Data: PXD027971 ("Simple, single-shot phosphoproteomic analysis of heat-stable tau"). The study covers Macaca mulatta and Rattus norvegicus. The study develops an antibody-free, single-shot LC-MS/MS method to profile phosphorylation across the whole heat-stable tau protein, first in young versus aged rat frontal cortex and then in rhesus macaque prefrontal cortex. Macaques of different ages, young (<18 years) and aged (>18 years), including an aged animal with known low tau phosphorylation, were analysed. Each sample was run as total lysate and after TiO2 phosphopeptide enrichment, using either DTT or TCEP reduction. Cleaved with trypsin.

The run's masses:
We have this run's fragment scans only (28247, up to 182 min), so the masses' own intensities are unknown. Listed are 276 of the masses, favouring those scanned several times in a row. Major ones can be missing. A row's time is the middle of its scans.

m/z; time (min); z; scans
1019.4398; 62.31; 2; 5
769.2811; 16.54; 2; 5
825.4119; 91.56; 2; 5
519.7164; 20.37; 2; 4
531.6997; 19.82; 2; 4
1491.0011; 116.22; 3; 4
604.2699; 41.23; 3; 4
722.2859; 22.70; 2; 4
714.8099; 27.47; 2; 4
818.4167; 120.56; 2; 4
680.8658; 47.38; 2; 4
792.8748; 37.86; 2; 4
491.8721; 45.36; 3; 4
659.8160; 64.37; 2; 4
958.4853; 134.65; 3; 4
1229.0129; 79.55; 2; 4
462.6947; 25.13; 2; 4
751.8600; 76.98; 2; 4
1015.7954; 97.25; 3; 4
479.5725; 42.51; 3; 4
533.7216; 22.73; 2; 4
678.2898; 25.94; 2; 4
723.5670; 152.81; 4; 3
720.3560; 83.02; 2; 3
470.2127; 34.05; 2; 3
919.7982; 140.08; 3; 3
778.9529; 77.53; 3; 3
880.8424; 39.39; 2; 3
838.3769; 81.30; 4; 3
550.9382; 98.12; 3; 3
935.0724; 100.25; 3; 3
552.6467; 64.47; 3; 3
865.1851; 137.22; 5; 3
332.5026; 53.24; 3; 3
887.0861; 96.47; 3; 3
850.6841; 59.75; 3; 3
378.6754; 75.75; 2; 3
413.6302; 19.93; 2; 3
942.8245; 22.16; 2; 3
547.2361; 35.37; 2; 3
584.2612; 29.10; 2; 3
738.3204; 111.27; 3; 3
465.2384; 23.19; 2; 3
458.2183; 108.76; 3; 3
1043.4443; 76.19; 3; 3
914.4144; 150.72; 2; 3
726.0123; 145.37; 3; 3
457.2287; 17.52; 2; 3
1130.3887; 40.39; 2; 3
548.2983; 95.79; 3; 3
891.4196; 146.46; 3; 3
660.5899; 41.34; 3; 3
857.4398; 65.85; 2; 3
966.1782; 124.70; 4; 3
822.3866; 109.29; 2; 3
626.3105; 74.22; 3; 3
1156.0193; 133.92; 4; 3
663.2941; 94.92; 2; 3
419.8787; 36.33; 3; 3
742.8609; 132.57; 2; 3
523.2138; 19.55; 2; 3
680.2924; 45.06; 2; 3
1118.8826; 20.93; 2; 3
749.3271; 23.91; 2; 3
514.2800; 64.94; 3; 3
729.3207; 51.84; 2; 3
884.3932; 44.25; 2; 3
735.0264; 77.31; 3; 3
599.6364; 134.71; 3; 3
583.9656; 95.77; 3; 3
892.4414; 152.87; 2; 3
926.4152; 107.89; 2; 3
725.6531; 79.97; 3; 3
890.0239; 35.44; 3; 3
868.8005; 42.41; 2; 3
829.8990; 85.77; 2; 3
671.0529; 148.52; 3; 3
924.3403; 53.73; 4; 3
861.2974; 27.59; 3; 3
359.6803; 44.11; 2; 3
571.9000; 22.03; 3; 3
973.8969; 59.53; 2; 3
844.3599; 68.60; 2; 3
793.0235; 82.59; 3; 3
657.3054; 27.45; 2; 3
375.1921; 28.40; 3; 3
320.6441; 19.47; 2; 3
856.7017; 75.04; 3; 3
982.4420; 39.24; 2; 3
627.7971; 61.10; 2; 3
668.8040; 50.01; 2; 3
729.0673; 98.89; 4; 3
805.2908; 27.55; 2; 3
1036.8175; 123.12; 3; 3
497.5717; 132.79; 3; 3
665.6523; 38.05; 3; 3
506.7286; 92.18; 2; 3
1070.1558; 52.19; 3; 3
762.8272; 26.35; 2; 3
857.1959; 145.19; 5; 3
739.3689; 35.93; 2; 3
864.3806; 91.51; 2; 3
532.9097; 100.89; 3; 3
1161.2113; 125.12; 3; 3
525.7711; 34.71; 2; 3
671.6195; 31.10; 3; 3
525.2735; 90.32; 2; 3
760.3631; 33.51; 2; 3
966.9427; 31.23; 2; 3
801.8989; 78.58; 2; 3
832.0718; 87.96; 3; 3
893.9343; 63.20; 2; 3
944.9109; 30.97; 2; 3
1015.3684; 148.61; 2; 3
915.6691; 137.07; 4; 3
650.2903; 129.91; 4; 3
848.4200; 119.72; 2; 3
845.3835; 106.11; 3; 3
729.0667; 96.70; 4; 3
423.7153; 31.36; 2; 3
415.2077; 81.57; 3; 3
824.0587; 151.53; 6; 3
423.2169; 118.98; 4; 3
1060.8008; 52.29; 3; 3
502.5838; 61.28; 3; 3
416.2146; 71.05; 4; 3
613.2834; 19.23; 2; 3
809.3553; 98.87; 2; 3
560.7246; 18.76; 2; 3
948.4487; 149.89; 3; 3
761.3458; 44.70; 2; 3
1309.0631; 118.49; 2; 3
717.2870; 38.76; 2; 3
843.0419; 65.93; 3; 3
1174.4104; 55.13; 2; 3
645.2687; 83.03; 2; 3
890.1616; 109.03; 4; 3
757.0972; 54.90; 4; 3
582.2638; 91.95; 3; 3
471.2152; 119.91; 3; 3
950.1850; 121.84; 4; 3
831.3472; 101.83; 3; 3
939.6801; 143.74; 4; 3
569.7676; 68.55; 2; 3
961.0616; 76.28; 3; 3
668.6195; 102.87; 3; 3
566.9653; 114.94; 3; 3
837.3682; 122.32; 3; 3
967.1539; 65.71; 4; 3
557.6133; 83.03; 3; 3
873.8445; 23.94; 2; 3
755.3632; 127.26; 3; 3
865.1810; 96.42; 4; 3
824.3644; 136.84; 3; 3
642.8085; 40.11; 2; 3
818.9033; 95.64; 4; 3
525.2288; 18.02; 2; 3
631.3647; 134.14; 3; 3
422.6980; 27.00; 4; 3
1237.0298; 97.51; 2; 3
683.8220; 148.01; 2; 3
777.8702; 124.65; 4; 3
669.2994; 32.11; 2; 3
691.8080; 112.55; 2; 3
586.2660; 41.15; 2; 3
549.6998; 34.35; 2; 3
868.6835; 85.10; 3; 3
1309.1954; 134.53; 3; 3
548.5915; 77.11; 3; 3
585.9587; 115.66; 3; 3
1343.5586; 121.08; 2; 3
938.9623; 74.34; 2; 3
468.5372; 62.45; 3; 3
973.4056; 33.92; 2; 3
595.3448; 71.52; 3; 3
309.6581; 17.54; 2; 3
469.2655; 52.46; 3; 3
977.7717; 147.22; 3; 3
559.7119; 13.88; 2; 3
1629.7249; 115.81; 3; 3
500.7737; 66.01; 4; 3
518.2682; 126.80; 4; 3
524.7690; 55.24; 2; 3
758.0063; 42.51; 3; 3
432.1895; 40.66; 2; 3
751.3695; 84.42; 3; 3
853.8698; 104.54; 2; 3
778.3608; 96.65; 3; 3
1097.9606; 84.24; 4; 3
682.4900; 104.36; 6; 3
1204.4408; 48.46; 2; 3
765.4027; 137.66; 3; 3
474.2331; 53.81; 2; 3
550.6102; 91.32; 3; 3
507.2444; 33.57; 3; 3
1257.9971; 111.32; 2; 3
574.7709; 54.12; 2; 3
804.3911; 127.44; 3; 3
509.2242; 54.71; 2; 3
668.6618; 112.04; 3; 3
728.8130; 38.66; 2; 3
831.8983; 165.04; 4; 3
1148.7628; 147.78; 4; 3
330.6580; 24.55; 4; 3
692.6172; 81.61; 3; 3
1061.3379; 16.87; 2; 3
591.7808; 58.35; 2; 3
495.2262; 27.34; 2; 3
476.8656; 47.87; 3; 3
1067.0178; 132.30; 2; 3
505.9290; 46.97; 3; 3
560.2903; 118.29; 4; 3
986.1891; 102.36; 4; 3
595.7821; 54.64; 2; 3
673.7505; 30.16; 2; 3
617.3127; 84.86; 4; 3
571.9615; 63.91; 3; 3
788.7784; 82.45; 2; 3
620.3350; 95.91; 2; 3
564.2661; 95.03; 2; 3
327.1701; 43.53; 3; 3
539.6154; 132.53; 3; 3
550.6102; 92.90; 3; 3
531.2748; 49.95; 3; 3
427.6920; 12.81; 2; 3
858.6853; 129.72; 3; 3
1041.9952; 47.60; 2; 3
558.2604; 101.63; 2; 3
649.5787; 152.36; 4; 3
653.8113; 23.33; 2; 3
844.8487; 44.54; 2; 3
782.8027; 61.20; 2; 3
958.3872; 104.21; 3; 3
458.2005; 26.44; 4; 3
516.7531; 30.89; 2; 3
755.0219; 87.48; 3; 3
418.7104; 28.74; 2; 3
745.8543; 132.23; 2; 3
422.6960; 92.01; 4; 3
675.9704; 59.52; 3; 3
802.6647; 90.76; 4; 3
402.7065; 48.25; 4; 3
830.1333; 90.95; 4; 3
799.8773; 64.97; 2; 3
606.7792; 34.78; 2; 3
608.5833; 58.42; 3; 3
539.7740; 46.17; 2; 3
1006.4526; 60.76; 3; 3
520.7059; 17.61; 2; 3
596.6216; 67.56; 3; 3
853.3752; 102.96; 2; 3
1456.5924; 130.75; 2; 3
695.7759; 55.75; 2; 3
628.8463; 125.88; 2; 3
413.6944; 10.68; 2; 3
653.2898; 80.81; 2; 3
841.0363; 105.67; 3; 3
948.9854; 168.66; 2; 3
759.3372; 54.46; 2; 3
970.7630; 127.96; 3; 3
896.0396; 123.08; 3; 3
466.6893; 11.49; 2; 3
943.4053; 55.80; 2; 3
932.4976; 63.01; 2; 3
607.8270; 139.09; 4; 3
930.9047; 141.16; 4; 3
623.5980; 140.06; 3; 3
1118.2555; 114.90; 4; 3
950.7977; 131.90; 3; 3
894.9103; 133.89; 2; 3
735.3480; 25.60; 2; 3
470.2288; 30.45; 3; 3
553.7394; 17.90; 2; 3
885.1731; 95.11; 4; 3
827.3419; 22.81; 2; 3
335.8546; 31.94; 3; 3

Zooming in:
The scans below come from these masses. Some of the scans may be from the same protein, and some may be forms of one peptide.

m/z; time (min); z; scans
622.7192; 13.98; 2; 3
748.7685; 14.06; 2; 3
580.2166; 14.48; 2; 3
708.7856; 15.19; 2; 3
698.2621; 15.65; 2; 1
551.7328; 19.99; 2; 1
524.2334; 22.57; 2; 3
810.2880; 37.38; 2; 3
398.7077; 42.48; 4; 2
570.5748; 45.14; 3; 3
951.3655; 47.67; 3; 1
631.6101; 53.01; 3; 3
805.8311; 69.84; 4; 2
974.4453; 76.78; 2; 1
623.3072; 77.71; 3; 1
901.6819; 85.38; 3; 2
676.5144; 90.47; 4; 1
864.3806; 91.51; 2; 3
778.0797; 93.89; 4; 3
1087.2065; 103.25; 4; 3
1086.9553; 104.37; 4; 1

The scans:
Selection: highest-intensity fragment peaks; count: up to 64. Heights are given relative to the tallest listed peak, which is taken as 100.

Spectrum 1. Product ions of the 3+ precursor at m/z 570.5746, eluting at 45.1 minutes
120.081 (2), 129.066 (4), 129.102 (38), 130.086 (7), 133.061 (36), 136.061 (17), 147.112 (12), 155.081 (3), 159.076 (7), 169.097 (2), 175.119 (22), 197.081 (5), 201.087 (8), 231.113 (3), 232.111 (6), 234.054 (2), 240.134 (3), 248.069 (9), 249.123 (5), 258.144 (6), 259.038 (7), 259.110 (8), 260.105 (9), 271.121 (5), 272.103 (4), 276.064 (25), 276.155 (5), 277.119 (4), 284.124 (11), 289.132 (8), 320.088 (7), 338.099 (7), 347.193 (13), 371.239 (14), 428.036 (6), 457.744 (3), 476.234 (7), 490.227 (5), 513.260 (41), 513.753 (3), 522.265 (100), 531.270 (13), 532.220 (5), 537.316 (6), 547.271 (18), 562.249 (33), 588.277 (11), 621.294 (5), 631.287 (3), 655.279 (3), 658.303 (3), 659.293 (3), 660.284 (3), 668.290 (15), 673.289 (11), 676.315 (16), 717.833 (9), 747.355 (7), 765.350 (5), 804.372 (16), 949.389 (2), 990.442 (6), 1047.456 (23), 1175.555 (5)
Putative IDs:
- DC(+57.02)VC(+57.02)KGGEGAEAEAEK - very high, 99%
Labelled peaks:
y1 +K: 147.112
y2 +E: 276.155
y3 +A: 347.193
y4 +E: 476.234
y5 +A: 547.271
y6 +E: 676.315
y7 +A: 747.355
y8 +G: 804.372
y10 +GE: 990.442
y11 +G: 1047.456
y12 +K: 1175.555
y12 2+: 588.277
y13 2+ +C(+57.02): 668.290
y14 2+ +V: 717.833
b2 +DC(+57.02): 276.064
y1-H2O: 129.102
y1-NH3: 130.086
y2-H2O: 258.144
y6-H2O: 658.303
y6-NH3: 659.293
a2: 248.069

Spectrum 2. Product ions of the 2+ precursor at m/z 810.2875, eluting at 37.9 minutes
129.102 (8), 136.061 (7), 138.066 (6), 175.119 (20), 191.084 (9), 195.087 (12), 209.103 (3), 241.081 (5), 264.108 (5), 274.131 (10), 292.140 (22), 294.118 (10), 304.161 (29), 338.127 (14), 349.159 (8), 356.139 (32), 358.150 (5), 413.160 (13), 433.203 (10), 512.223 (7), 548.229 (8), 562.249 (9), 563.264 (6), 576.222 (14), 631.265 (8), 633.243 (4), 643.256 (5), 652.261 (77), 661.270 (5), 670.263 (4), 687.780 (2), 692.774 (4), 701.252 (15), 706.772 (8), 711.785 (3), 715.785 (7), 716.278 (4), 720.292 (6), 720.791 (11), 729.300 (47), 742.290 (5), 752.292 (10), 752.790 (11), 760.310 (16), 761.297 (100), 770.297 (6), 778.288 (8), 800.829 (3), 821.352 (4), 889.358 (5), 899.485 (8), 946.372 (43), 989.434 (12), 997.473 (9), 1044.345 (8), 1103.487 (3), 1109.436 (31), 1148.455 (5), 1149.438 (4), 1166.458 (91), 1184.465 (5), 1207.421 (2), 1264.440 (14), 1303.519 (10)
Putative IDs:
- M(+15.99)AHGYGEES(+79.97)EEER - very high, 99%
Labelled peaks:
y1 +R: 175.119
y2 +E: 304.161
y3 +E: 433.203
y4 +E: 562.249
y8: 1044.345
y9 +Y: 1207.421
y10 +G: 1264.440
y11 2+ +H: 701.252
b3 +M(+15.99)AH: 356.139
b4 +G: 413.160
b5 +Y: 576.222
b6 +G: 633.243
y5-H3PO4: 631.265
y6-H3PO4: 760.310
y7-H3PO4: 889.358
y8-H3PO4: 946.372
y9-H3PO4: 1109.436
y10-H3PO4: 1166.458
y11-H3PO4: 1303.519
y11-H3PO4 2+: 652.261
y12-H3PO4 2+: 687.780
b3-CH4SO: 292.140
b3-H2O: 338.127
b4-CH4SO: 349.159
b5-CH4SO: 512.223
a2: 191.084
a5: 548.229
parent-H3PO4 2+: 761.297
parent-CH4SO 2+: 778.288
int. HG: 195.087
int. AH: 209.103
int. HGY: 358.150

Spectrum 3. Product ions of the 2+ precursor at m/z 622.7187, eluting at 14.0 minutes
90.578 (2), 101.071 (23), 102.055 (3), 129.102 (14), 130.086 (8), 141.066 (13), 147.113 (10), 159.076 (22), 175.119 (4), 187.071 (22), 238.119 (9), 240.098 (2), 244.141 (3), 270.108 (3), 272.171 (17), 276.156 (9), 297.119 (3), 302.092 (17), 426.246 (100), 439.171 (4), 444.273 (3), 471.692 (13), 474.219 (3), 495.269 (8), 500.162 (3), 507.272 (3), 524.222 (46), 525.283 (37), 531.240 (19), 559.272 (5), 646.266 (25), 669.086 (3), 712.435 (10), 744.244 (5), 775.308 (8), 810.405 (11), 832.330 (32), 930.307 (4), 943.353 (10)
Putative IDs:
- GEQGEDGS(+79.97)EEK - very high, 99%
Labelled peaks:
y1 +K: 147.113
y2 +E: 276.156
y6: 744.244
y8 +GE: 930.307
b2 +GE: 187.071
y1-H2O: 129.102
y1-NH3: 130.086
y4-H3PO4: 474.219
y5-H3PO4: 531.240
y6-H3PO4: 646.266
y7-H3PO4: 775.308
y8-H3PO4: 832.330
b3-H2O: 297.119
a2: 159.076
Q immonium: 101.071
E immonium: 102.055

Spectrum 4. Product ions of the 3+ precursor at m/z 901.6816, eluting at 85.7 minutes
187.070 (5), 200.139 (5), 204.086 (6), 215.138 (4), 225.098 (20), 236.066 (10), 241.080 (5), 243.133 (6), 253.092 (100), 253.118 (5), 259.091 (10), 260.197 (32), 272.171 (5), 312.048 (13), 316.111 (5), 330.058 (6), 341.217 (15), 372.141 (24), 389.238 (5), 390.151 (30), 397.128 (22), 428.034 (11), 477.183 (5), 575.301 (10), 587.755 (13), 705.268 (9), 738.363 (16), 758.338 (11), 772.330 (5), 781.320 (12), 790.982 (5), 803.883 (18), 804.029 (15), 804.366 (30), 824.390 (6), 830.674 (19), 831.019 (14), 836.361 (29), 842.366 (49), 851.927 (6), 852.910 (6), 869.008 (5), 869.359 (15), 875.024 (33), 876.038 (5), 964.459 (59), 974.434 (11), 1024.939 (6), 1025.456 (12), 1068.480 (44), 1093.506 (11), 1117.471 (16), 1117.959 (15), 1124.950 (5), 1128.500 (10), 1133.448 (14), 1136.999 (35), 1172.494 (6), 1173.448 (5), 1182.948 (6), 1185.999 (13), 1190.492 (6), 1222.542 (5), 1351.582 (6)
Putative IDs:
- DHHST(+79.97)HYRAS(+79.97)EEEPEYGEEIK - moderate, 65%
- DHHS(+79.97)THYRAS(+79.97)EEEPEYGEEIK - very low, 15%
- DHHSTHY(+79.97)RAS(+79.97)EEEPEYGEEIK - very low, 10%
- DHHST(+79.97)HY(+79.97)RASEEEPEYGEEIK - very low, 5%
Labelled peaks, taking the likeliest candidate:
y2 +IK: 260.197
y3 +E: 389.238
y5 +GE: 575.301
y6 +Y: 738.363
y8 +PE: 964.459
y9 +E: 1093.506
y10 +E: 1222.542
y11 +E: 1351.582
b2 +DH: 253.092
b3 +H: 390.151
b4 +S: 477.183
y16-H3PO4 2+: 974.434
b3-H2O: 372.141
a2: 225.098
int. GEE: 316.111
int. PEYGEE: 705.268

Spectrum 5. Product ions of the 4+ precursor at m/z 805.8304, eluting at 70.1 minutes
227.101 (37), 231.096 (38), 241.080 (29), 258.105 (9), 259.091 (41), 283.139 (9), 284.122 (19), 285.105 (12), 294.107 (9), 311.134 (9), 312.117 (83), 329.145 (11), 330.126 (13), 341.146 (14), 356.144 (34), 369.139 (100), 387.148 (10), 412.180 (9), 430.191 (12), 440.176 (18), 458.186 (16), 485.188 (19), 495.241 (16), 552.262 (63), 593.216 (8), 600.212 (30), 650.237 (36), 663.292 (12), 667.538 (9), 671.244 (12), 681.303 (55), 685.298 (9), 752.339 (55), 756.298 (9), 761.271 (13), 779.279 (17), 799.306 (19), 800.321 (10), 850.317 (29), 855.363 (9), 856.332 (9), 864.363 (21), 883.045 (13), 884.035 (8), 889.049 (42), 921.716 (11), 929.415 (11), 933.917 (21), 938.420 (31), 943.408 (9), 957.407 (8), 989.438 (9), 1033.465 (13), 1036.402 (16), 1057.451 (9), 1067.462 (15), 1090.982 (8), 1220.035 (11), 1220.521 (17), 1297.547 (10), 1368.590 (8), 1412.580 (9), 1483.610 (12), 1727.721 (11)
Putative IDs:
- EEAGAPEEEDAQGPTKADTEEWAEGGGHS(+79.97)R - very high, 99%
Labelled peaks:
y5: 593.216
y6 +G: 650.237
y7 +E: 779.279
y8 +A: 850.317
y9 +W: 1036.402
b2 +EE: 259.091
b3 +A: 330.126
b4 +G: 387.148
b5 +A: 458.186
y5-H3PO4: 495.241
y6-H3PO4: 552.262
y7-H3PO4: 681.303
y7-H2O: 761.271
y8-H3PO4: 752.339
y9-H3PO4: 938.420
y10-H3PO4: 1067.462
y12-H3PO4: 1297.547
y13-H3PO4: 1412.580
y14-H3PO4: 1483.610
y18-H3PO4 2+: 933.917
y20-H3PO4 2+: 1033.465
y21-H3PO4 2+: 1090.982
y26-H3PO4 2+: 1368.590
b2-H2O: 241.080
b3-H2O: 312.117
b4-H2O: 369.139
b5-H2O: 440.176
a2: 231.096
a5: 430.191
int. PE: 227.101
int. EAG: 258.105
int. QGP: 283.139
int. EAGA: 329.145
int. PEE: 356.144
int. PEEE: 485.188
int. PEEED: 600.212
int. PEEEDA: 671.244

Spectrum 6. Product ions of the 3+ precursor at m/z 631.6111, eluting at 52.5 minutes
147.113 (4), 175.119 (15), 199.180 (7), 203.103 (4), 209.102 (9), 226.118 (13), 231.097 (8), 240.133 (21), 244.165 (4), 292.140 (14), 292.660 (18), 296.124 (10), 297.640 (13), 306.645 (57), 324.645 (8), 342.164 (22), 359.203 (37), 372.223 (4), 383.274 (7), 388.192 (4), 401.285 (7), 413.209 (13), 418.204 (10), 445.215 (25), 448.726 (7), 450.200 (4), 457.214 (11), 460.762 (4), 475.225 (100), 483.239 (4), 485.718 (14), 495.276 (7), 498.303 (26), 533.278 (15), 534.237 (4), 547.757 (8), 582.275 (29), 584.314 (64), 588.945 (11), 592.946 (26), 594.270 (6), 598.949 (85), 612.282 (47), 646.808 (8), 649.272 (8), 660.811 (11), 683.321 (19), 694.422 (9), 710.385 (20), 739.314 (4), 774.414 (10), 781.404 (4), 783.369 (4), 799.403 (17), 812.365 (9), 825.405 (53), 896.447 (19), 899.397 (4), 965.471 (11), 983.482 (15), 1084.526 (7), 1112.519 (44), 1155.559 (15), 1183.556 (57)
Putative IDs:
- LLRDPDDASEAHGS(+79.97)SSR - low, 40%
- LLRDPDDASEAHGSSS(+79.97)R - very low, 30%
- LLRDPDDASEAHGSS(+79.97)SR - very low, 25%
Labelled peaks, taking the likeliest candidate:
y1 +R: 175.119
b3 +LLR: 383.274
b4 +D: 498.303
b6 +PD: 710.385
b7 +D: 825.405
b7 2+: 413.209
b8 +A: 896.447
b8 2+: 448.726
b9 +S: 983.482
b10 +E: 1112.519
b11 +A: 1183.556
b12 2+ +H: 660.811
y4-H3PO4: 418.204
y5-H3PO4: 475.225
y6-H3PO4: 612.282
y6-H3PO4 2+: 306.645
y7-H3PO4: 683.321
y7-H3PO4 2+: 342.164
y8-H3PO4: 812.365
y9-H3PO4: 899.397
y9-H3PO4 2+: 450.200
y10-H3PO4 2+: 485.718
y13-H3PO4 2+: 649.272
b9-H2O: 965.471
b9-H2O 2+: 483.239
b10-H2O 2+: 547.757
a2: 199.180
a10: 1084.526
a11: 1155.559
parent-H3PO4 3+: 598.949
int. AH: 209.102

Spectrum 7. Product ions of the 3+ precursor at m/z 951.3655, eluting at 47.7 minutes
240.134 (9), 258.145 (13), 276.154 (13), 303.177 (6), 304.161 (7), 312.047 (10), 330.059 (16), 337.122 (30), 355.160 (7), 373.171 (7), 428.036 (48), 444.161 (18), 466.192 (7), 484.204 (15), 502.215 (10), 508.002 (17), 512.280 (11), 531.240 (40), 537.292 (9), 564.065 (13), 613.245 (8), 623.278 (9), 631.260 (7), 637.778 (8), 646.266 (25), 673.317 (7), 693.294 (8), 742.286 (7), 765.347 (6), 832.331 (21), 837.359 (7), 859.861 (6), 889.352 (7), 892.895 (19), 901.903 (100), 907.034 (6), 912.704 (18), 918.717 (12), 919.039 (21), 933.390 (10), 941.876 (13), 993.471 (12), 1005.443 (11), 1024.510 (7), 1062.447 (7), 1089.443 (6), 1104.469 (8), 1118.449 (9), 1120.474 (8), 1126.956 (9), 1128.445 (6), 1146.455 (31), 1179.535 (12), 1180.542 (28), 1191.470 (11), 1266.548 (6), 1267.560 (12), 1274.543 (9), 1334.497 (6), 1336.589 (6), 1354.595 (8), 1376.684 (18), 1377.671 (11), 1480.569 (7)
Putative IDs:
- EDKEEEEGENYQKGEQGEDGS(+79.97)EEK - high, 90%
Labelled peaks:
y2 +EK: 276.154
y14 2+: 832.331
b3 +EDK: 373.171
b4 +E: 502.215
b5 +E: 631.260
b7 +EE: 889.352
b12: 1480.569
y2-H2O: 258.145
y5-H3PO4: 531.240
y6-H3PO4: 646.266
y10-H3PO4: 1089.443
y11-H3PO4: 1146.455
y12-H3PO4: 1274.543
y12-H3PO4 2+: 637.778
y17-H3PO4 2+: 933.390
y19-H3PO4 2+: 1062.447
y20-H3PO4 2+: 1126.956
y21-H3PO4 2+: 1191.470
b3-H2O: 355.160
b4-H2O: 484.204
b5-H2O: 613.245
b6-H2O: 742.286
b11-H2O: 1334.497
parent-H3PO4 3+: 918.717

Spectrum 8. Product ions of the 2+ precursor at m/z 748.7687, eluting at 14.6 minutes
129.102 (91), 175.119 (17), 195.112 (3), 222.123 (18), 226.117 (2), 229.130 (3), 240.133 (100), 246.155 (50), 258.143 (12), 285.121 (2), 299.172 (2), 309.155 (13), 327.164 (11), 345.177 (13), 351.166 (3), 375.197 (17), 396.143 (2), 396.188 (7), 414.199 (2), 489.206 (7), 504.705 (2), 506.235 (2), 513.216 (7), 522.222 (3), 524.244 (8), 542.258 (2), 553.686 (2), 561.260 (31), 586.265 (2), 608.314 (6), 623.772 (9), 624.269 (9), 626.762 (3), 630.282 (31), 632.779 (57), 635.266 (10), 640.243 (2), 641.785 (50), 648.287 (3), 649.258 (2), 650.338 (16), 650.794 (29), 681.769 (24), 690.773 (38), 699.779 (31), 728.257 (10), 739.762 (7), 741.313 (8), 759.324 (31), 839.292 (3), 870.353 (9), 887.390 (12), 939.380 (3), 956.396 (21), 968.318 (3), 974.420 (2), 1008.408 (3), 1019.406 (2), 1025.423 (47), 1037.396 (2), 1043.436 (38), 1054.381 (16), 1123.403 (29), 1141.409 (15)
Putative IDs:
- EKSS(+79.97)QES(+79.97)GEEAR - high, 90%
- EKS(+79.97)SQES(+79.97)GEEAR - very low, 5%
Labelled peaks, taking the likeliest candidate:
y1 +R: 175.119
y2 +A: 246.155
y3 +E: 375.197
y5 +GE: 561.260
y6 +S(+79.97): 728.257
b2 +EK: 258.143
b3 +S: 345.177
y2-NH3: 229.130
y6-H3PO4: 630.282
y7-H3PO4: 759.324
y7-H2O: 839.292
y8-H3PO4: 887.390
y9-H3PO4: 1054.381
y10-H3PO4: 1141.409
b2-H2O: 240.133
b3-H2O: 327.164
b4-H3PO4: 414.199
b5-H3PO4: 542.258
parent-H3PO4 2+: 699.779
parent-H2O 2+: 739.762

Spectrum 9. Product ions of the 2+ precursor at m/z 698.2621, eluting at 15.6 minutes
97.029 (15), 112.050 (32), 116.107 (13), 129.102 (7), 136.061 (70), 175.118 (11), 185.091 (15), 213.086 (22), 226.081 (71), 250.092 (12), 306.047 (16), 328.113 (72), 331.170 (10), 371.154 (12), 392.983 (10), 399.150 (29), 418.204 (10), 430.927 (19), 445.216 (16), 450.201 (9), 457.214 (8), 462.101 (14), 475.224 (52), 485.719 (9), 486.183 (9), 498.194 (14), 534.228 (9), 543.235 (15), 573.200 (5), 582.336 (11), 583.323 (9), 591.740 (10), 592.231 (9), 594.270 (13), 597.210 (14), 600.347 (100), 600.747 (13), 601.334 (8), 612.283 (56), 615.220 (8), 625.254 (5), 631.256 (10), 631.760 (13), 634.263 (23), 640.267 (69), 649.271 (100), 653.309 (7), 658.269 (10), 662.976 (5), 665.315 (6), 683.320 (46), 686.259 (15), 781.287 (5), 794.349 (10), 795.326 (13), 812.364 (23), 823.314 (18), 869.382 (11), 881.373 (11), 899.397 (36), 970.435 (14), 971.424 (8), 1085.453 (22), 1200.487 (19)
Putative IDs:
- PDDASEAHGSS(+79.97)SR - low, 45%
- PDDASEAHGSSS(+79.97)R - very low, 35%
- PDDASEAHGS(+79.97)SSR - very low, 20%
Labelled peaks, taking the likeliest candidate:
y1 +R: 175.118
y5: 573.200
y7 +AH: 781.287
b2 +PD: 213.086
b3 +D: 328.113
b4 +A: 399.150
b5 +S: 486.183
b6 +E: 615.220
b7 +A: 686.259
b8 +H: 823.314
y3-H3PO4: 331.170
y4-H3PO4: 418.204
y5-H3PO4: 475.224
y6-H3PO4: 612.283
y7-H3PO4: 683.320
y8-H3PO4: 812.364
y9-H3PO4: 899.397
y9-H3PO4 2+: 450.201
y10-H3PO4: 970.435
y10-H3PO4 2+: 485.719
y11-H3PO4: 1085.453
y11-H3PO4 2+: 543.235
y12-H3PO4: 1200.487
y12-H3PO4 2+: 600.747
b6-H2O: 597.210
a2: 185.091
a4: 371.154
a7: 658.269
a8: 795.326
parent-H3PO4 2+: 649.271

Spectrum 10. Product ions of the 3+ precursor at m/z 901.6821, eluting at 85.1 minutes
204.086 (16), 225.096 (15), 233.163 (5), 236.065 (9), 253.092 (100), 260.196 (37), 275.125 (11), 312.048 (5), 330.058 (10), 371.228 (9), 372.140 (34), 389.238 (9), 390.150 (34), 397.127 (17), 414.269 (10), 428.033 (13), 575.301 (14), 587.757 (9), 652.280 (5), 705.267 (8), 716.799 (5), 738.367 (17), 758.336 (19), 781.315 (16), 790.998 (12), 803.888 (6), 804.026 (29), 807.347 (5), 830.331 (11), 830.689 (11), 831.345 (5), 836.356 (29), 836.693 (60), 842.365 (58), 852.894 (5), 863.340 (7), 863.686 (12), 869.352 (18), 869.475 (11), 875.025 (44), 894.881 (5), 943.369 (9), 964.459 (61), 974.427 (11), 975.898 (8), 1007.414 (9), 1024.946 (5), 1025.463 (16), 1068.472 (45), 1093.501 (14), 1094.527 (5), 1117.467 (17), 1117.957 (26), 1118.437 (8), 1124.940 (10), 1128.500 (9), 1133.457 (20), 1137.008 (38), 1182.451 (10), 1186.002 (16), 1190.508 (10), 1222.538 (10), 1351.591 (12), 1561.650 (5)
Putative IDs:
- DHHS(+79.97)THYRAS(+79.97)EEEPEYGEEIK - low, 55%
- DHHST(+79.97)HYRAS(+79.97)EEEPEYGEEIK - very low, 15%
- DHHS(+79.97)T(+79.97)HYRASEEEPEYGEEIK - very low, 10%
- DHHS(+79.97)THY(+79.97)RASEEEPEYGEEIK - very low, 10%
Labelled peaks, taking the likeliest candidate:
y2 +IK: 260.196
y3 +E: 389.238
y5 +GE: 575.301
y6 +Y: 738.367
y8 +PE: 964.459
y9 +E: 1093.501
y10 +E: 1222.538
y11 +E: 1351.591
y20 3+: 863.340
b2 +DH: 253.092
b3 +H: 390.150
y3-H2O: 371.228
y16-H3PO4 2+: 974.427
b3-H2O: 372.140
a2: 225.096
int. PEYGEE: 705.267

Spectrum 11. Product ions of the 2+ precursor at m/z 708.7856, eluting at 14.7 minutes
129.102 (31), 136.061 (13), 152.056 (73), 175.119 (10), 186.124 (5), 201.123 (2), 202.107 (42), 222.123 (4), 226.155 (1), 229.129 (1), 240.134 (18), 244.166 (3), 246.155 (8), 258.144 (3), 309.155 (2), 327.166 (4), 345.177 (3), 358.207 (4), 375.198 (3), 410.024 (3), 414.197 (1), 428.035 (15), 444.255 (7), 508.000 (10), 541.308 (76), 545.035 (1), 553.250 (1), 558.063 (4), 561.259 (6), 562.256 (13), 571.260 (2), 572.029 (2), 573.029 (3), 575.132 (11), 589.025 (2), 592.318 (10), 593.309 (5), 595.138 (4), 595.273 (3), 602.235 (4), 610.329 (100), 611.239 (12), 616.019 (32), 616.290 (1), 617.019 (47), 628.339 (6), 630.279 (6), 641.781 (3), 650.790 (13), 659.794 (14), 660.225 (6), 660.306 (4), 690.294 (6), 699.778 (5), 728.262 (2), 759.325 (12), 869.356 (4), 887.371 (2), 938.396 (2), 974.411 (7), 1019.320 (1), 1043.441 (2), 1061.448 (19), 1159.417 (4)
Compared with scan 8, this peptide measures about 79.97 Da lighter. The peaks in common include that scan's b2, b3, y1, y2, y3, y5 and y6.
Putative IDs:
- EKSSQES(+79.97)GEEAR - very high, 99%
Labelled peaks:
y1 +R: 175.119
y2 +A: 246.155
y3 +E: 375.198
y5 +GE: 561.259
y6 +S(+79.97): 728.262
y10: 1159.417
b2 +EK: 258.144
b3 +S: 345.177
y2-NH3: 229.129
y6-H3PO4: 630.279
y7-H3PO4: 759.325
y9-H3PO4: 974.411
y10-H3PO4: 1061.448
y11-H3PO4 2+: 595.273
b2-H2O: 240.134
b3-H2O: 327.166
b4-H2O: 414.197
parent-H3PO4 2+: 659.794
parent-H2O 2+: 699.778

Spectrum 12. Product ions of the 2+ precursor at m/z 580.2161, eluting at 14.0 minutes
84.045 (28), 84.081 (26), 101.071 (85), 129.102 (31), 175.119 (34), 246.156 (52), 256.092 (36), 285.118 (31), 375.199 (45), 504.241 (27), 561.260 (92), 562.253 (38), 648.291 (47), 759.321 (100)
Against scan 11, the neutral mass is about 257.14 Da lighter. The peaks in common include that scan's y1, y2, y3 and y5.
Putative IDs:
- SS(+79.97)QESGEEAR - moderate, 75%
- S(+79.97)SQESGEEAR - very low, 20%
Labelled peaks, taking the likeliest candidate:
y1 +R: 175.119
y2 +A: 246.156
y3 +E: 375.199
y4 +E: 504.241
y5 +G: 561.260
y6 +S: 648.291
y7-H2O: 759.321
b3-H3PO4: 285.118
E-H2O immonium: 84.045
Q immonium: 101.071

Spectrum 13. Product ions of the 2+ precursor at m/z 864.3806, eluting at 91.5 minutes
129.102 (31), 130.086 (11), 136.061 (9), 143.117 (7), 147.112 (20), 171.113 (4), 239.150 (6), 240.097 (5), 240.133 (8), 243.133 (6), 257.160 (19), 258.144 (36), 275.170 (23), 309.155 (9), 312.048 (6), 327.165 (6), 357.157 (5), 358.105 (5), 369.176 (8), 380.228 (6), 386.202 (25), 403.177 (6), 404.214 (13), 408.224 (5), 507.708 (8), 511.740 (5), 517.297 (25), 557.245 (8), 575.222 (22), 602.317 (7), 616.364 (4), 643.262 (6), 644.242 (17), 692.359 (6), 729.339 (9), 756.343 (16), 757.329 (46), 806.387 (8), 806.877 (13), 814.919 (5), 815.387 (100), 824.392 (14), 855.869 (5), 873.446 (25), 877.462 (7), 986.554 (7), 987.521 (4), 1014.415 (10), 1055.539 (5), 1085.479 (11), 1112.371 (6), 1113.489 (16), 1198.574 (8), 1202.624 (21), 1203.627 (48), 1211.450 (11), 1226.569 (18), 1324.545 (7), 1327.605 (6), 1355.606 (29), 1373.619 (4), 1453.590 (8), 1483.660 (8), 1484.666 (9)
Putative IDs: no reliable match

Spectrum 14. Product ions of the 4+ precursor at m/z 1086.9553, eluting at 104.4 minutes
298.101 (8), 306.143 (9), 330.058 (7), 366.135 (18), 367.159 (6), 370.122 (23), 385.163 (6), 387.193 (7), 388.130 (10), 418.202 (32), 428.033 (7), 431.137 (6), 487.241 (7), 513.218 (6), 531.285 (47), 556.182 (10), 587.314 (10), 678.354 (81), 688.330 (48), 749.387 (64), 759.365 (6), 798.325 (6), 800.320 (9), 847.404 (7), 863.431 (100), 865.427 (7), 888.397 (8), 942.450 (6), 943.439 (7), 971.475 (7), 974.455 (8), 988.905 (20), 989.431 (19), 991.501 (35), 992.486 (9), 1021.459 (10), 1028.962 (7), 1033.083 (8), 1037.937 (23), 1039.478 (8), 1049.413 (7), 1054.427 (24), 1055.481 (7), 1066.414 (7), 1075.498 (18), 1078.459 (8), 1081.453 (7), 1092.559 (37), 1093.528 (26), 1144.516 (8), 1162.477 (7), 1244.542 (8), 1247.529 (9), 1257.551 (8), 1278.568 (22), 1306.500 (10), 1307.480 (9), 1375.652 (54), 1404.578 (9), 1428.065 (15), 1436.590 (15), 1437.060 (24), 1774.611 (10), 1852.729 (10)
Putative IDs:
- EEEEGENYQKGEQGEDGS(+79.97)EEKHLEEPGETQNAFLNER - moderate, 80%
- EEEEGENY(+79.97)QKGEQGEDGSEEKHLEEPGETQNAFLNER - very low, 10%
Labelled peaks, taking the likeliest candidate:
y3 +NER: 418.202
y4 +L: 531.285
y5 +F: 678.354
y6 +A: 749.387
y7 +N: 863.431
y8 +Q: 991.501
y12: 1375.652
y12 2+: 688.330
y16 2+: 942.450
y21 2+: 1247.529
b3 +EEE: 388.130
y8-NH3: 974.455
y8-H2O 2+: 487.241
y9-NH3: 1075.498
b3-H2O: 370.122
b5-H2O: 556.182
b25-H3PO4 2+: 1436.590

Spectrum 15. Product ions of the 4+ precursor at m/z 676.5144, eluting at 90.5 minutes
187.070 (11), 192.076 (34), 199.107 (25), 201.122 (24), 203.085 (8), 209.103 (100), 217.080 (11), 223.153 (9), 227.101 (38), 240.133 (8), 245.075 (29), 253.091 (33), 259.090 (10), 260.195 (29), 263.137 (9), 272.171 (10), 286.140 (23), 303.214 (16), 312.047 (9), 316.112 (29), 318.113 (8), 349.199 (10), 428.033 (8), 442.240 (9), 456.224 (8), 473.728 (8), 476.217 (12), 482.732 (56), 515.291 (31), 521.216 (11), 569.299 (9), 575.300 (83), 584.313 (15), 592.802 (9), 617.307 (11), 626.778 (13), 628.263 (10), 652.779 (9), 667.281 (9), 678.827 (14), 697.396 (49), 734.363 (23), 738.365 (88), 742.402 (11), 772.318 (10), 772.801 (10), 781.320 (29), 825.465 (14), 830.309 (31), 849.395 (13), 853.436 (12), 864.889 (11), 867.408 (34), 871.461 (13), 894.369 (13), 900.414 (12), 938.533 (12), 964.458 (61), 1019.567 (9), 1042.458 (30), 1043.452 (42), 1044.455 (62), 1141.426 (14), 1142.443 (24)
Putative IDs:
- DHHS(+79.97)THYRAS(+79.97)EEEPEYGEEIK - very low, 35%
- DHHS(+79.97)T(+79.97)HYRASEEEPEYGEEIK - very low, 20%
- DHHST(+79.97)HYRAS(+79.97)EEEPEYGEEIK - very low, 15%
- DHHS(+79.97)THY(+79.97)RASEEEPEYGEEIK - very low, 10%
Labelled peaks, taking the likeliest candidate:
y2 +IK: 260.195
y5 +GEE: 575.300
y6 +Y: 738.365
y7 +E: 867.408
y8 +P: 964.458
y8 2+: 482.732
b2 +DH: 253.091
y7-H2O: 849.395
y8-H2O 2+: 473.728
int. GEE: 316.112

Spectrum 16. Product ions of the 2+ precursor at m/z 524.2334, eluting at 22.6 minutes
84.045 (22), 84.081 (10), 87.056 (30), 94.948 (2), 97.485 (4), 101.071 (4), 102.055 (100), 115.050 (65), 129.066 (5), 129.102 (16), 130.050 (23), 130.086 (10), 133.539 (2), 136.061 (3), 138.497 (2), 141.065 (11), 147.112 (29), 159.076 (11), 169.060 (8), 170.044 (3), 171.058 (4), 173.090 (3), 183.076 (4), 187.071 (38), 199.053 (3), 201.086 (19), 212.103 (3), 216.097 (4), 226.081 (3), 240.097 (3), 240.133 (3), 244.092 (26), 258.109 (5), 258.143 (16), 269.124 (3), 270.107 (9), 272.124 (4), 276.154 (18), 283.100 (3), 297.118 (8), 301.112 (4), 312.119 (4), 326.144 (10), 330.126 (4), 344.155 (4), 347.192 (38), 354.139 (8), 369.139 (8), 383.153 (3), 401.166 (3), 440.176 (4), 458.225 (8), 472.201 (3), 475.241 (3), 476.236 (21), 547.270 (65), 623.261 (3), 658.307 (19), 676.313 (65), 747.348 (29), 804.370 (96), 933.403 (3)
Relative to scan 1, the neutral mass is about 662.25 Da lighter. Shared peaks include that scan's y1, y2, y3, y4, y5, y6, y7 and y8.
Putative IDs:
- GGEGAEAEAEK - very high, 99%
Labelled peaks:
y1 +K: 147.112
y2 +E: 276.154
y3 +A: 347.192
y4 +E: 476.236
y5 +A: 547.270
y6 +E: 676.313
y7 +A: 747.348
y8 +G: 804.370
y9 +E: 933.403
b2 +GG: 115.050
b3 +E: 244.092
b4 +G: 301.112
y1-H2O: 129.102
y1-NH3: 130.086
y2-H2O: 258.143
y4-H2O: 458.225
y6-H2O: 658.307
b3-H2O: 226.081
b4-H2O: 283.100
b5-H2O: 354.139
a2: 87.056
a3: 216.097
int. GA-CO: 101.071
int. GA: 129.066
int. GE-CO: 159.076
int. GE-H2O: 169.060
int. AE-CO: 173.090
int. AE-H2O: 183.076
int. GE: 187.071
int. AE: 201.086
int. EGA-H2O: 240.097
int. EGA: 258.109
int. AEA: 272.124
int. EAE-H2O: 312.119
int. EAE: 330.126
int. AEAE: 401.166
E-H2O immonium: 84.045
K-NH3 immonium: 84.081
E immonium: 102.055

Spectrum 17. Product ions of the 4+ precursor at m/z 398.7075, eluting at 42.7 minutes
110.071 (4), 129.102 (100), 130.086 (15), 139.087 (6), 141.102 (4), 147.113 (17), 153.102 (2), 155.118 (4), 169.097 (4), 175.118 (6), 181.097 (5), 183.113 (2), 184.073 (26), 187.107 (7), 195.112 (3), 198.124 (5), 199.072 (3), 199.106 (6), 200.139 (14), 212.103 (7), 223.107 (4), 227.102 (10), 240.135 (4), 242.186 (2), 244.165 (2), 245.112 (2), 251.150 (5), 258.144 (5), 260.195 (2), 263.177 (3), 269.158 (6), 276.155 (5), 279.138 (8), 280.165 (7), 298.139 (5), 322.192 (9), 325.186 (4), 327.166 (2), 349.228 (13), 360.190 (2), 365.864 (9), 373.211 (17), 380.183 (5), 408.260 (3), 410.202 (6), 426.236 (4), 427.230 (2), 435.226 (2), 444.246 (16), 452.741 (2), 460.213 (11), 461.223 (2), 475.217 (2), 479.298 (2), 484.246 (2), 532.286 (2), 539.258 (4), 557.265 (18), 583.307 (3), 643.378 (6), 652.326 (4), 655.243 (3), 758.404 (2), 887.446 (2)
Putative IDs:
- TPQISM(+15.99)SDIDLNLK picked at isotope +1 - very low, 35%
Labelled peaks:
y1 +K: 147.113
y2 +L: 260.195
y4 2+ +LN: 244.165
b2 +TP: 199.106
b3 +Q: 327.166
y1-H2O: 129.102
y1-NH3: 130.086
y2-H2O: 242.186
b2-H2O: 181.097

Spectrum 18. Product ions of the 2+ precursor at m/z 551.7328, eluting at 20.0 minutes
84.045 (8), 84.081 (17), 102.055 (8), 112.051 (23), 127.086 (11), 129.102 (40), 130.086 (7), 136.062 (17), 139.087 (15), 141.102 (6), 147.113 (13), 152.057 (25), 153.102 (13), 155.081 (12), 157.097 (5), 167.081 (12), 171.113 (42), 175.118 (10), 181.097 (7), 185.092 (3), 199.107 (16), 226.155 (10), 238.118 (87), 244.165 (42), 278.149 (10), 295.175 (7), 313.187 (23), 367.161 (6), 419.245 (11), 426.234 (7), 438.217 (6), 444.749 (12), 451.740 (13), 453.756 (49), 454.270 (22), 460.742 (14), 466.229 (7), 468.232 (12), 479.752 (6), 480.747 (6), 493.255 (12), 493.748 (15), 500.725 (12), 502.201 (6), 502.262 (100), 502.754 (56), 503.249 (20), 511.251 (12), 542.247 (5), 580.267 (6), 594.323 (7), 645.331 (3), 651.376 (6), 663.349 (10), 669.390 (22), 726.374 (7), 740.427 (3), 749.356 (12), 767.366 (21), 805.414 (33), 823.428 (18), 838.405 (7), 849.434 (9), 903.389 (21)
Putative IDs:
- S(+79.97)PEAVKS(+79.97)PK - moderate, 75%
- S(+79.97)PAEVKS(+79.97)PK - very low, 20%
Labelled peaks, taking the likeliest candidate:
y1 +K: 147.113
y2 +P: 244.165
y7: 838.405
y8 2+ +P: 468.232
y1-H2O: 129.102
y1-NH3: 130.086
y2-H2O: 226.155
y3-H3PO4: 313.187
y7-H3PO4: 740.427
y8-H3PO4 2+: 419.245
b2-H3PO4: 167.081
b4-H3PO4: 367.161
b5-H3PO4: 466.229
b6-H3PO4: 594.323
parent-H3PO4 2+: 502.754
E-H2O immonium: 84.045
K-NH3 immonium: 84.081
E immonium: 102.055

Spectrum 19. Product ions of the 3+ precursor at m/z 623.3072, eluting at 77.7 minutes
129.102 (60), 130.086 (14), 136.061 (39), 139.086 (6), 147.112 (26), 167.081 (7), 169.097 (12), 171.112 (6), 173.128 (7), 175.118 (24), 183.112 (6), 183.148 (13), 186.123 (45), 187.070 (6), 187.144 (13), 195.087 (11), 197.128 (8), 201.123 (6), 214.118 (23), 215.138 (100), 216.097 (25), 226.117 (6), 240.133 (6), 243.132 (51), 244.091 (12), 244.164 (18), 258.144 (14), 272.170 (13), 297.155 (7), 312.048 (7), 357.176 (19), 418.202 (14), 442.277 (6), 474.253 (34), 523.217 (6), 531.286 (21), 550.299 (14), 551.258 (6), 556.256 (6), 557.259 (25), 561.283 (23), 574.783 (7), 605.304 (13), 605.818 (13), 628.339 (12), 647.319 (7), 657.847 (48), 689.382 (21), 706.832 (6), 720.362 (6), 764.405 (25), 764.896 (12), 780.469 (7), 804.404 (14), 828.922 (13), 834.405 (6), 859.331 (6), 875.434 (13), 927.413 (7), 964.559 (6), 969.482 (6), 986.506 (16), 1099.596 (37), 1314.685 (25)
Putative IDs:
- LENVSQLS(+79.97)LDKSPTEK - very high, 99%
Labelled peaks:
y1 +K: 147.112
y4 +PTE: 474.253
y5 +S: 561.283
y6 +K: 689.382
y7 +D: 804.404
y12 2+: 706.832
b2 +LE: 243.132
b3 +N: 357.176
y1-H2O: 129.102
y1-NH3: 130.086
y2-H2O: 258.144
y9-H3PO4: 986.506
y10-H3PO4: 1099.596
y10-H3PO4 2+: 550.299
y12-H3PO4: 1314.685
y12-H3PO4 2+: 657.847
y14-H3PO4 2+: 764.405
y15-H3PO4 2+: 828.922
a2: 215.138
int. NV-CO: 186.123
int. NV: 214.118
int. SQ: 216.097
int. EN: 244.091

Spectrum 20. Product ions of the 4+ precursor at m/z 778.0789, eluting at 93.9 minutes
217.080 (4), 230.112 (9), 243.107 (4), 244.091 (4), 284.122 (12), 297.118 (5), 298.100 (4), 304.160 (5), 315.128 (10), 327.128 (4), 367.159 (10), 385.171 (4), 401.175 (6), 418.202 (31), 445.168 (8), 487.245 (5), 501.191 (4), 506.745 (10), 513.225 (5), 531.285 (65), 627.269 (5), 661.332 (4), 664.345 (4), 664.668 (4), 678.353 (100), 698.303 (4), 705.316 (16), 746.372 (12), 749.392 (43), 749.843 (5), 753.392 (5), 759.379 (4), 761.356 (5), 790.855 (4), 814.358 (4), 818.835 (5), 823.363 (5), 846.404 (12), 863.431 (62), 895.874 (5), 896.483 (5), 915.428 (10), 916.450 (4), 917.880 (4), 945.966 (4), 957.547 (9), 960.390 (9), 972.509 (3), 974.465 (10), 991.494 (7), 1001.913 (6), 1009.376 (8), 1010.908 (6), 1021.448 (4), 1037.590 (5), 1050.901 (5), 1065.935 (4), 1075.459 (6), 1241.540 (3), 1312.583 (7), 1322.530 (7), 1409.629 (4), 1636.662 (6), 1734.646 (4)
Putative IDs:
- GEQGEDGS(+79.97)EEKHLEEPGETQNAFLNER - high, 90%
Labelled peaks:
y2 +ER: 304.160
y3 +N: 418.202
y4 +L: 531.285
y5 +F: 678.353
y6 +A: 749.392
y7 +N: 863.431
y8 +Q: 991.494
b3 +GEQ: 315.128
b5 +GE: 501.191
b15: 1734.646
b18 2+ +PGE: 1009.376
y3-NH3: 401.175
y5-NH3: 661.332
y7-NH3: 846.404
y8-NH3: 974.465
y8-H2O 2+: 487.245
b3-H2O: 297.118
b3-NH3: 298.100
b15-H3PO4: 1636.662
b15-H3PO4 2+: 818.835
b17-H3PO4 2+: 895.874
b18-H3PO4 2+: 960.390
b19-H3PO4 2+: 1010.908
b19-H2O 2+: 1050.901
int. TQ: 230.112
int. QN: 243.107
int. NE: 244.091
int. EPG: 284.122
int. PGET: 385.171
int. PGETQ: 513.225
int. PGETQN: 627.269

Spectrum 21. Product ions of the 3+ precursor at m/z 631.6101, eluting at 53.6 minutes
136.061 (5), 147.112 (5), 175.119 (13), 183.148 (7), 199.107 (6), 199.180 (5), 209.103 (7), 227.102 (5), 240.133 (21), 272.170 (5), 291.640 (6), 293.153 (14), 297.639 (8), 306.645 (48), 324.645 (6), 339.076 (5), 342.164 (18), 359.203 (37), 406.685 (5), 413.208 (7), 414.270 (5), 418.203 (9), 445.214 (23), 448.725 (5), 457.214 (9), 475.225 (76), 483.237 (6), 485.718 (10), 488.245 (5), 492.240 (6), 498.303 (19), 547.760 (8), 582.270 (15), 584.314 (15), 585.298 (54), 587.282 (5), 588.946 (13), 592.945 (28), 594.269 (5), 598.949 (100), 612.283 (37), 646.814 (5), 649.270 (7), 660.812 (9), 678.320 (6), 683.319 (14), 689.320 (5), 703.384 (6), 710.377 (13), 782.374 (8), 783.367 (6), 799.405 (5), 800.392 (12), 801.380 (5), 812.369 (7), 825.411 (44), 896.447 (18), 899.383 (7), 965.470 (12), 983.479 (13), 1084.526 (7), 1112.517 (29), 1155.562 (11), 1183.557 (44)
Putative IDs:
- LLRDPDDASEAHGSSS(+79.97)R - low, 40%
- LLRDPDDASEAHGS(+79.97)SSR - very low, 35%
- LLRDPDDASEAHGSS(+79.97)SR - very low, 20%
Labelled peaks, taking the likeliest candidate:
y1 +R: 175.119
b4: 498.303
b6 +PD: 710.377
b7 +D: 825.411
b7 2+: 413.208
b8 +A: 896.447
b8 2+: 448.725
b9 +S: 983.479
b9 2+: 492.240
b10 +E: 1112.517
b11 +A: 1183.557
b12 2+ +H: 660.812
b13 2+ +G: 689.320
y4-H3PO4: 418.203
y5-H3PO4: 475.225
y6-H3PO4: 612.283
y6-H3PO4 2+: 306.645
y7-H3PO4: 683.319
y7-H3PO4 2+: 342.164
y8-H3PO4: 812.369
y8-H3PO4 2+: 406.685
y10-H3PO4 2+: 485.718
y13-H3PO4 2+: 649.270
b9-H2O: 965.470
b9-H2O 2+: 483.237
b10-H2O 2+: 547.760
a2: 199.180
a10: 1084.526
a11: 1155.562
parent-H3PO4 3+: 598.949
int. AH: 209.103

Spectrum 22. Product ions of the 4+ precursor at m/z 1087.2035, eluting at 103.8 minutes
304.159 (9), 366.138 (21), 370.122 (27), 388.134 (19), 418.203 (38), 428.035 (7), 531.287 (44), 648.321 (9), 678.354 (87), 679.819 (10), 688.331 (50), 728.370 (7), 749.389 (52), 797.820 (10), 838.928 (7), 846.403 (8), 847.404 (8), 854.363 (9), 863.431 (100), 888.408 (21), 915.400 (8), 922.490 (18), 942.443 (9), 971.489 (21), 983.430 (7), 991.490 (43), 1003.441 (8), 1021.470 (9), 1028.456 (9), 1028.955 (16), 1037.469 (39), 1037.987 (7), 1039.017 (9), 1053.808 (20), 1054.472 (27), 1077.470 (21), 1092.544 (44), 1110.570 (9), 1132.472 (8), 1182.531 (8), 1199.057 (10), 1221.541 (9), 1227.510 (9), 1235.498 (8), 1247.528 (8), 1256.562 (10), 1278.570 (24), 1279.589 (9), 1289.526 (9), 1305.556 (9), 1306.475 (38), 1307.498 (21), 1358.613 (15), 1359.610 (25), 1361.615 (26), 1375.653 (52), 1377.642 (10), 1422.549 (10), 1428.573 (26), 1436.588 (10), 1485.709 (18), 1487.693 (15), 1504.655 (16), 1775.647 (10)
Putative IDs:
- EEEEGENYQKGEQGEDGS(+79.97)EEKHLEEPGETQNAFLNER picked at isotope +1 - moderate, 75%
- EEEEGENY(+79.97)QKGEQGEDGSEEKHLEEPGETQNAFLNER picked at isotope +1 - very low, 5%
Labelled peaks, taking the likeliest candidate:
y2 +ER: 304.159
y3 +N: 418.203
y4 +L: 531.287
y5 +F: 678.354
y6 +A: 749.389
y7 +N: 863.431
y8 +Q: 991.490
y9 +T: 1092.544
y12 +PGE: 1375.653
y12 2+: 688.331
y16 2+: 942.443
y21 2+: 1247.528
b3 +EEE: 388.134
b12: 1422.549
y7-NH3: 846.403
y12-NH3: 1358.613
y12-NH3 2+: 679.819
b3-H2O: 370.122
b25-H3PO4 2+: 1436.588
y7-NH3 M+1: 847.404
y12-NH3 M+1: 1359.610

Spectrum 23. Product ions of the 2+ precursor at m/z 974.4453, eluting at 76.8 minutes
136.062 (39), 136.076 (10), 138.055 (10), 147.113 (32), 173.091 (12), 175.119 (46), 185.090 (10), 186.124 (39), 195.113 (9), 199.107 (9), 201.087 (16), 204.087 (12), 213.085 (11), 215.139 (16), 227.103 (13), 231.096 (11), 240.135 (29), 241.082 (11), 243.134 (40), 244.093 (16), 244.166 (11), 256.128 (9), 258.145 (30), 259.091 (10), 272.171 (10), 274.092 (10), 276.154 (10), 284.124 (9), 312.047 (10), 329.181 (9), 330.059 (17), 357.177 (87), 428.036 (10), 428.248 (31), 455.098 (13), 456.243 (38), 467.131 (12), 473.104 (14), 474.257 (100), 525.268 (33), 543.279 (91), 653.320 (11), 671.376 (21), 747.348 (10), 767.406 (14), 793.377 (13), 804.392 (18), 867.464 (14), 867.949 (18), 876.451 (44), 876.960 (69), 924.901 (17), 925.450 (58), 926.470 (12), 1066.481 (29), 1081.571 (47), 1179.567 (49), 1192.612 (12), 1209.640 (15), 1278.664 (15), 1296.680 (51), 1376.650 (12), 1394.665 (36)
Against scan 19, the neutral mass is about 79.98 Da heavier. Shared peaks include scan 19's b2, b3, y1 and y4.
Putative IDs:
- LENVSQLS(+79.97)LDKS(+79.97)PTEK - high, 90%
Labelled peaks:
y1 +K: 147.113
y2 +E: 276.154
y4 +PT: 474.257
b2 +LE: 243.134
b3 +N: 357.177
b4 +V: 456.243
b5 +S: 543.279
y2-H2O: 258.145
y6-H3PO4: 671.376
y9-H3PO4: 1066.481
y10-H3PO4: 1179.567
y12-H3PO4: 1394.665
y14-H3PO4 2+: 804.392
b5-H2O: 525.268
b6-H2O: 653.320
b11-H3PO4: 1209.640
b12-H3PO4: 1376.650
a2: 215.139
a3: 329.181
a4: 428.248
parent-H3PO4 2+: 925.450
int. PT: 199.107
int. TE-H2O: 213.085
int. TE: 231.096
int. EN: 244.093

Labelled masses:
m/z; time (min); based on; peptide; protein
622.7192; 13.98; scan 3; GEQGEDGS(+79.97)EEK; CHGB
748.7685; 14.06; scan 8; EKSS(+79.97)QES(+79.97)GEEAR (site uncertain); CHGB
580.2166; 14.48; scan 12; SS(+79.97)QESGEEAR (site uncertain); CHGB
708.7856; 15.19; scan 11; EKSSQES(+79.97)GEEAR; CHGB
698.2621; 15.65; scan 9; PDDASEAHGSS(+79.97)SR (site uncertain); CHGB
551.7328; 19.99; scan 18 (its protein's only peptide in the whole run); S(+79.97)PEAVKS(+79.97)PK (uncertain); TTN, if the peptide is right (rests on one peptide)
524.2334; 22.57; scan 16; GGEGAEAEAEK; MT3
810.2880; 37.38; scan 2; M(+15.99)AHGYGEES(+79.97)EEER; CHGB
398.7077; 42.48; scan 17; TPQISM(+15.99)SDIDLNLK picked at isotope +1 (only a guess); -
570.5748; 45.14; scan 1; DC(+57.02)VC(+57.02)KGGEGAEAEAEK; MT3
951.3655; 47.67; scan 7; EDKEEEEGENYQKGEQGEDGS(+79.97)EEK; CHGB
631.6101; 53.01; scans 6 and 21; LLRDPDDASEAHGS(+79.97)SSR (site uncertain); CHGB
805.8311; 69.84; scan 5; EEAGAPEEEDAQGPTKADTEEWAEGGGHS(+79.97)R; CHGB
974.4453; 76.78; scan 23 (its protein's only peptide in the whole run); LENVSQLS(+79.97)LDKS(+79.97)PTEK; poly(ADP-ribose) glycohydrolase (G7N1X5) (rests on one peptide)
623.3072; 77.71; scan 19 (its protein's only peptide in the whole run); LENVSQLS(+79.97)LDKSPTEK; poly(ADP-ribose) glycohydrolase (G7N1X5) (rests on one peptide)
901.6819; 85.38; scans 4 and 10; DHHST(+79.97)HYRAS(+79.97)EEEPEYGEEIK (site uncertain); CHGB
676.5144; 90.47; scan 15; DHHS(+79.97)THYRAS(+79.97)EEEPEYGEEIK (only a guess); CHGB, if the peptide is right
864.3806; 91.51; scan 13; unknown; -
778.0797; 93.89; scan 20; GEQGEDGS(+79.97)EEKHLEEPGETQNAFLNER; CHGB
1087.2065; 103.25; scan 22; EEEEGENYQKGEQGEDGS(+79.97)EEKHLEEPGETQNAFLNER picked at isotope +1 (uncertain); CHGB, if the peptide is right
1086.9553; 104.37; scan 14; EEEEGENYQKGEQGEDGS(+79.97)EEKHLEEPGETQNAFLNER (site uncertain); CHGB

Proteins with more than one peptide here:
- Scans 1 and 16: 2 peptides of Metallothionein (MT3, F7C8V1). These scans cover residues 48-63 of its 68 residues.
- Scans 2, 3, 4, 5, 6, 7, 8, 9, 10, 11, 12, 14, 20 and 21: 11 peptides of Secretogranin-1 (CHGB, A0A5F8A667). These scans cover residues 138-184, 216-255, 286-297, 379-399 and 450-462 of its 730 residues. Scans 15 and 22 may belong here too.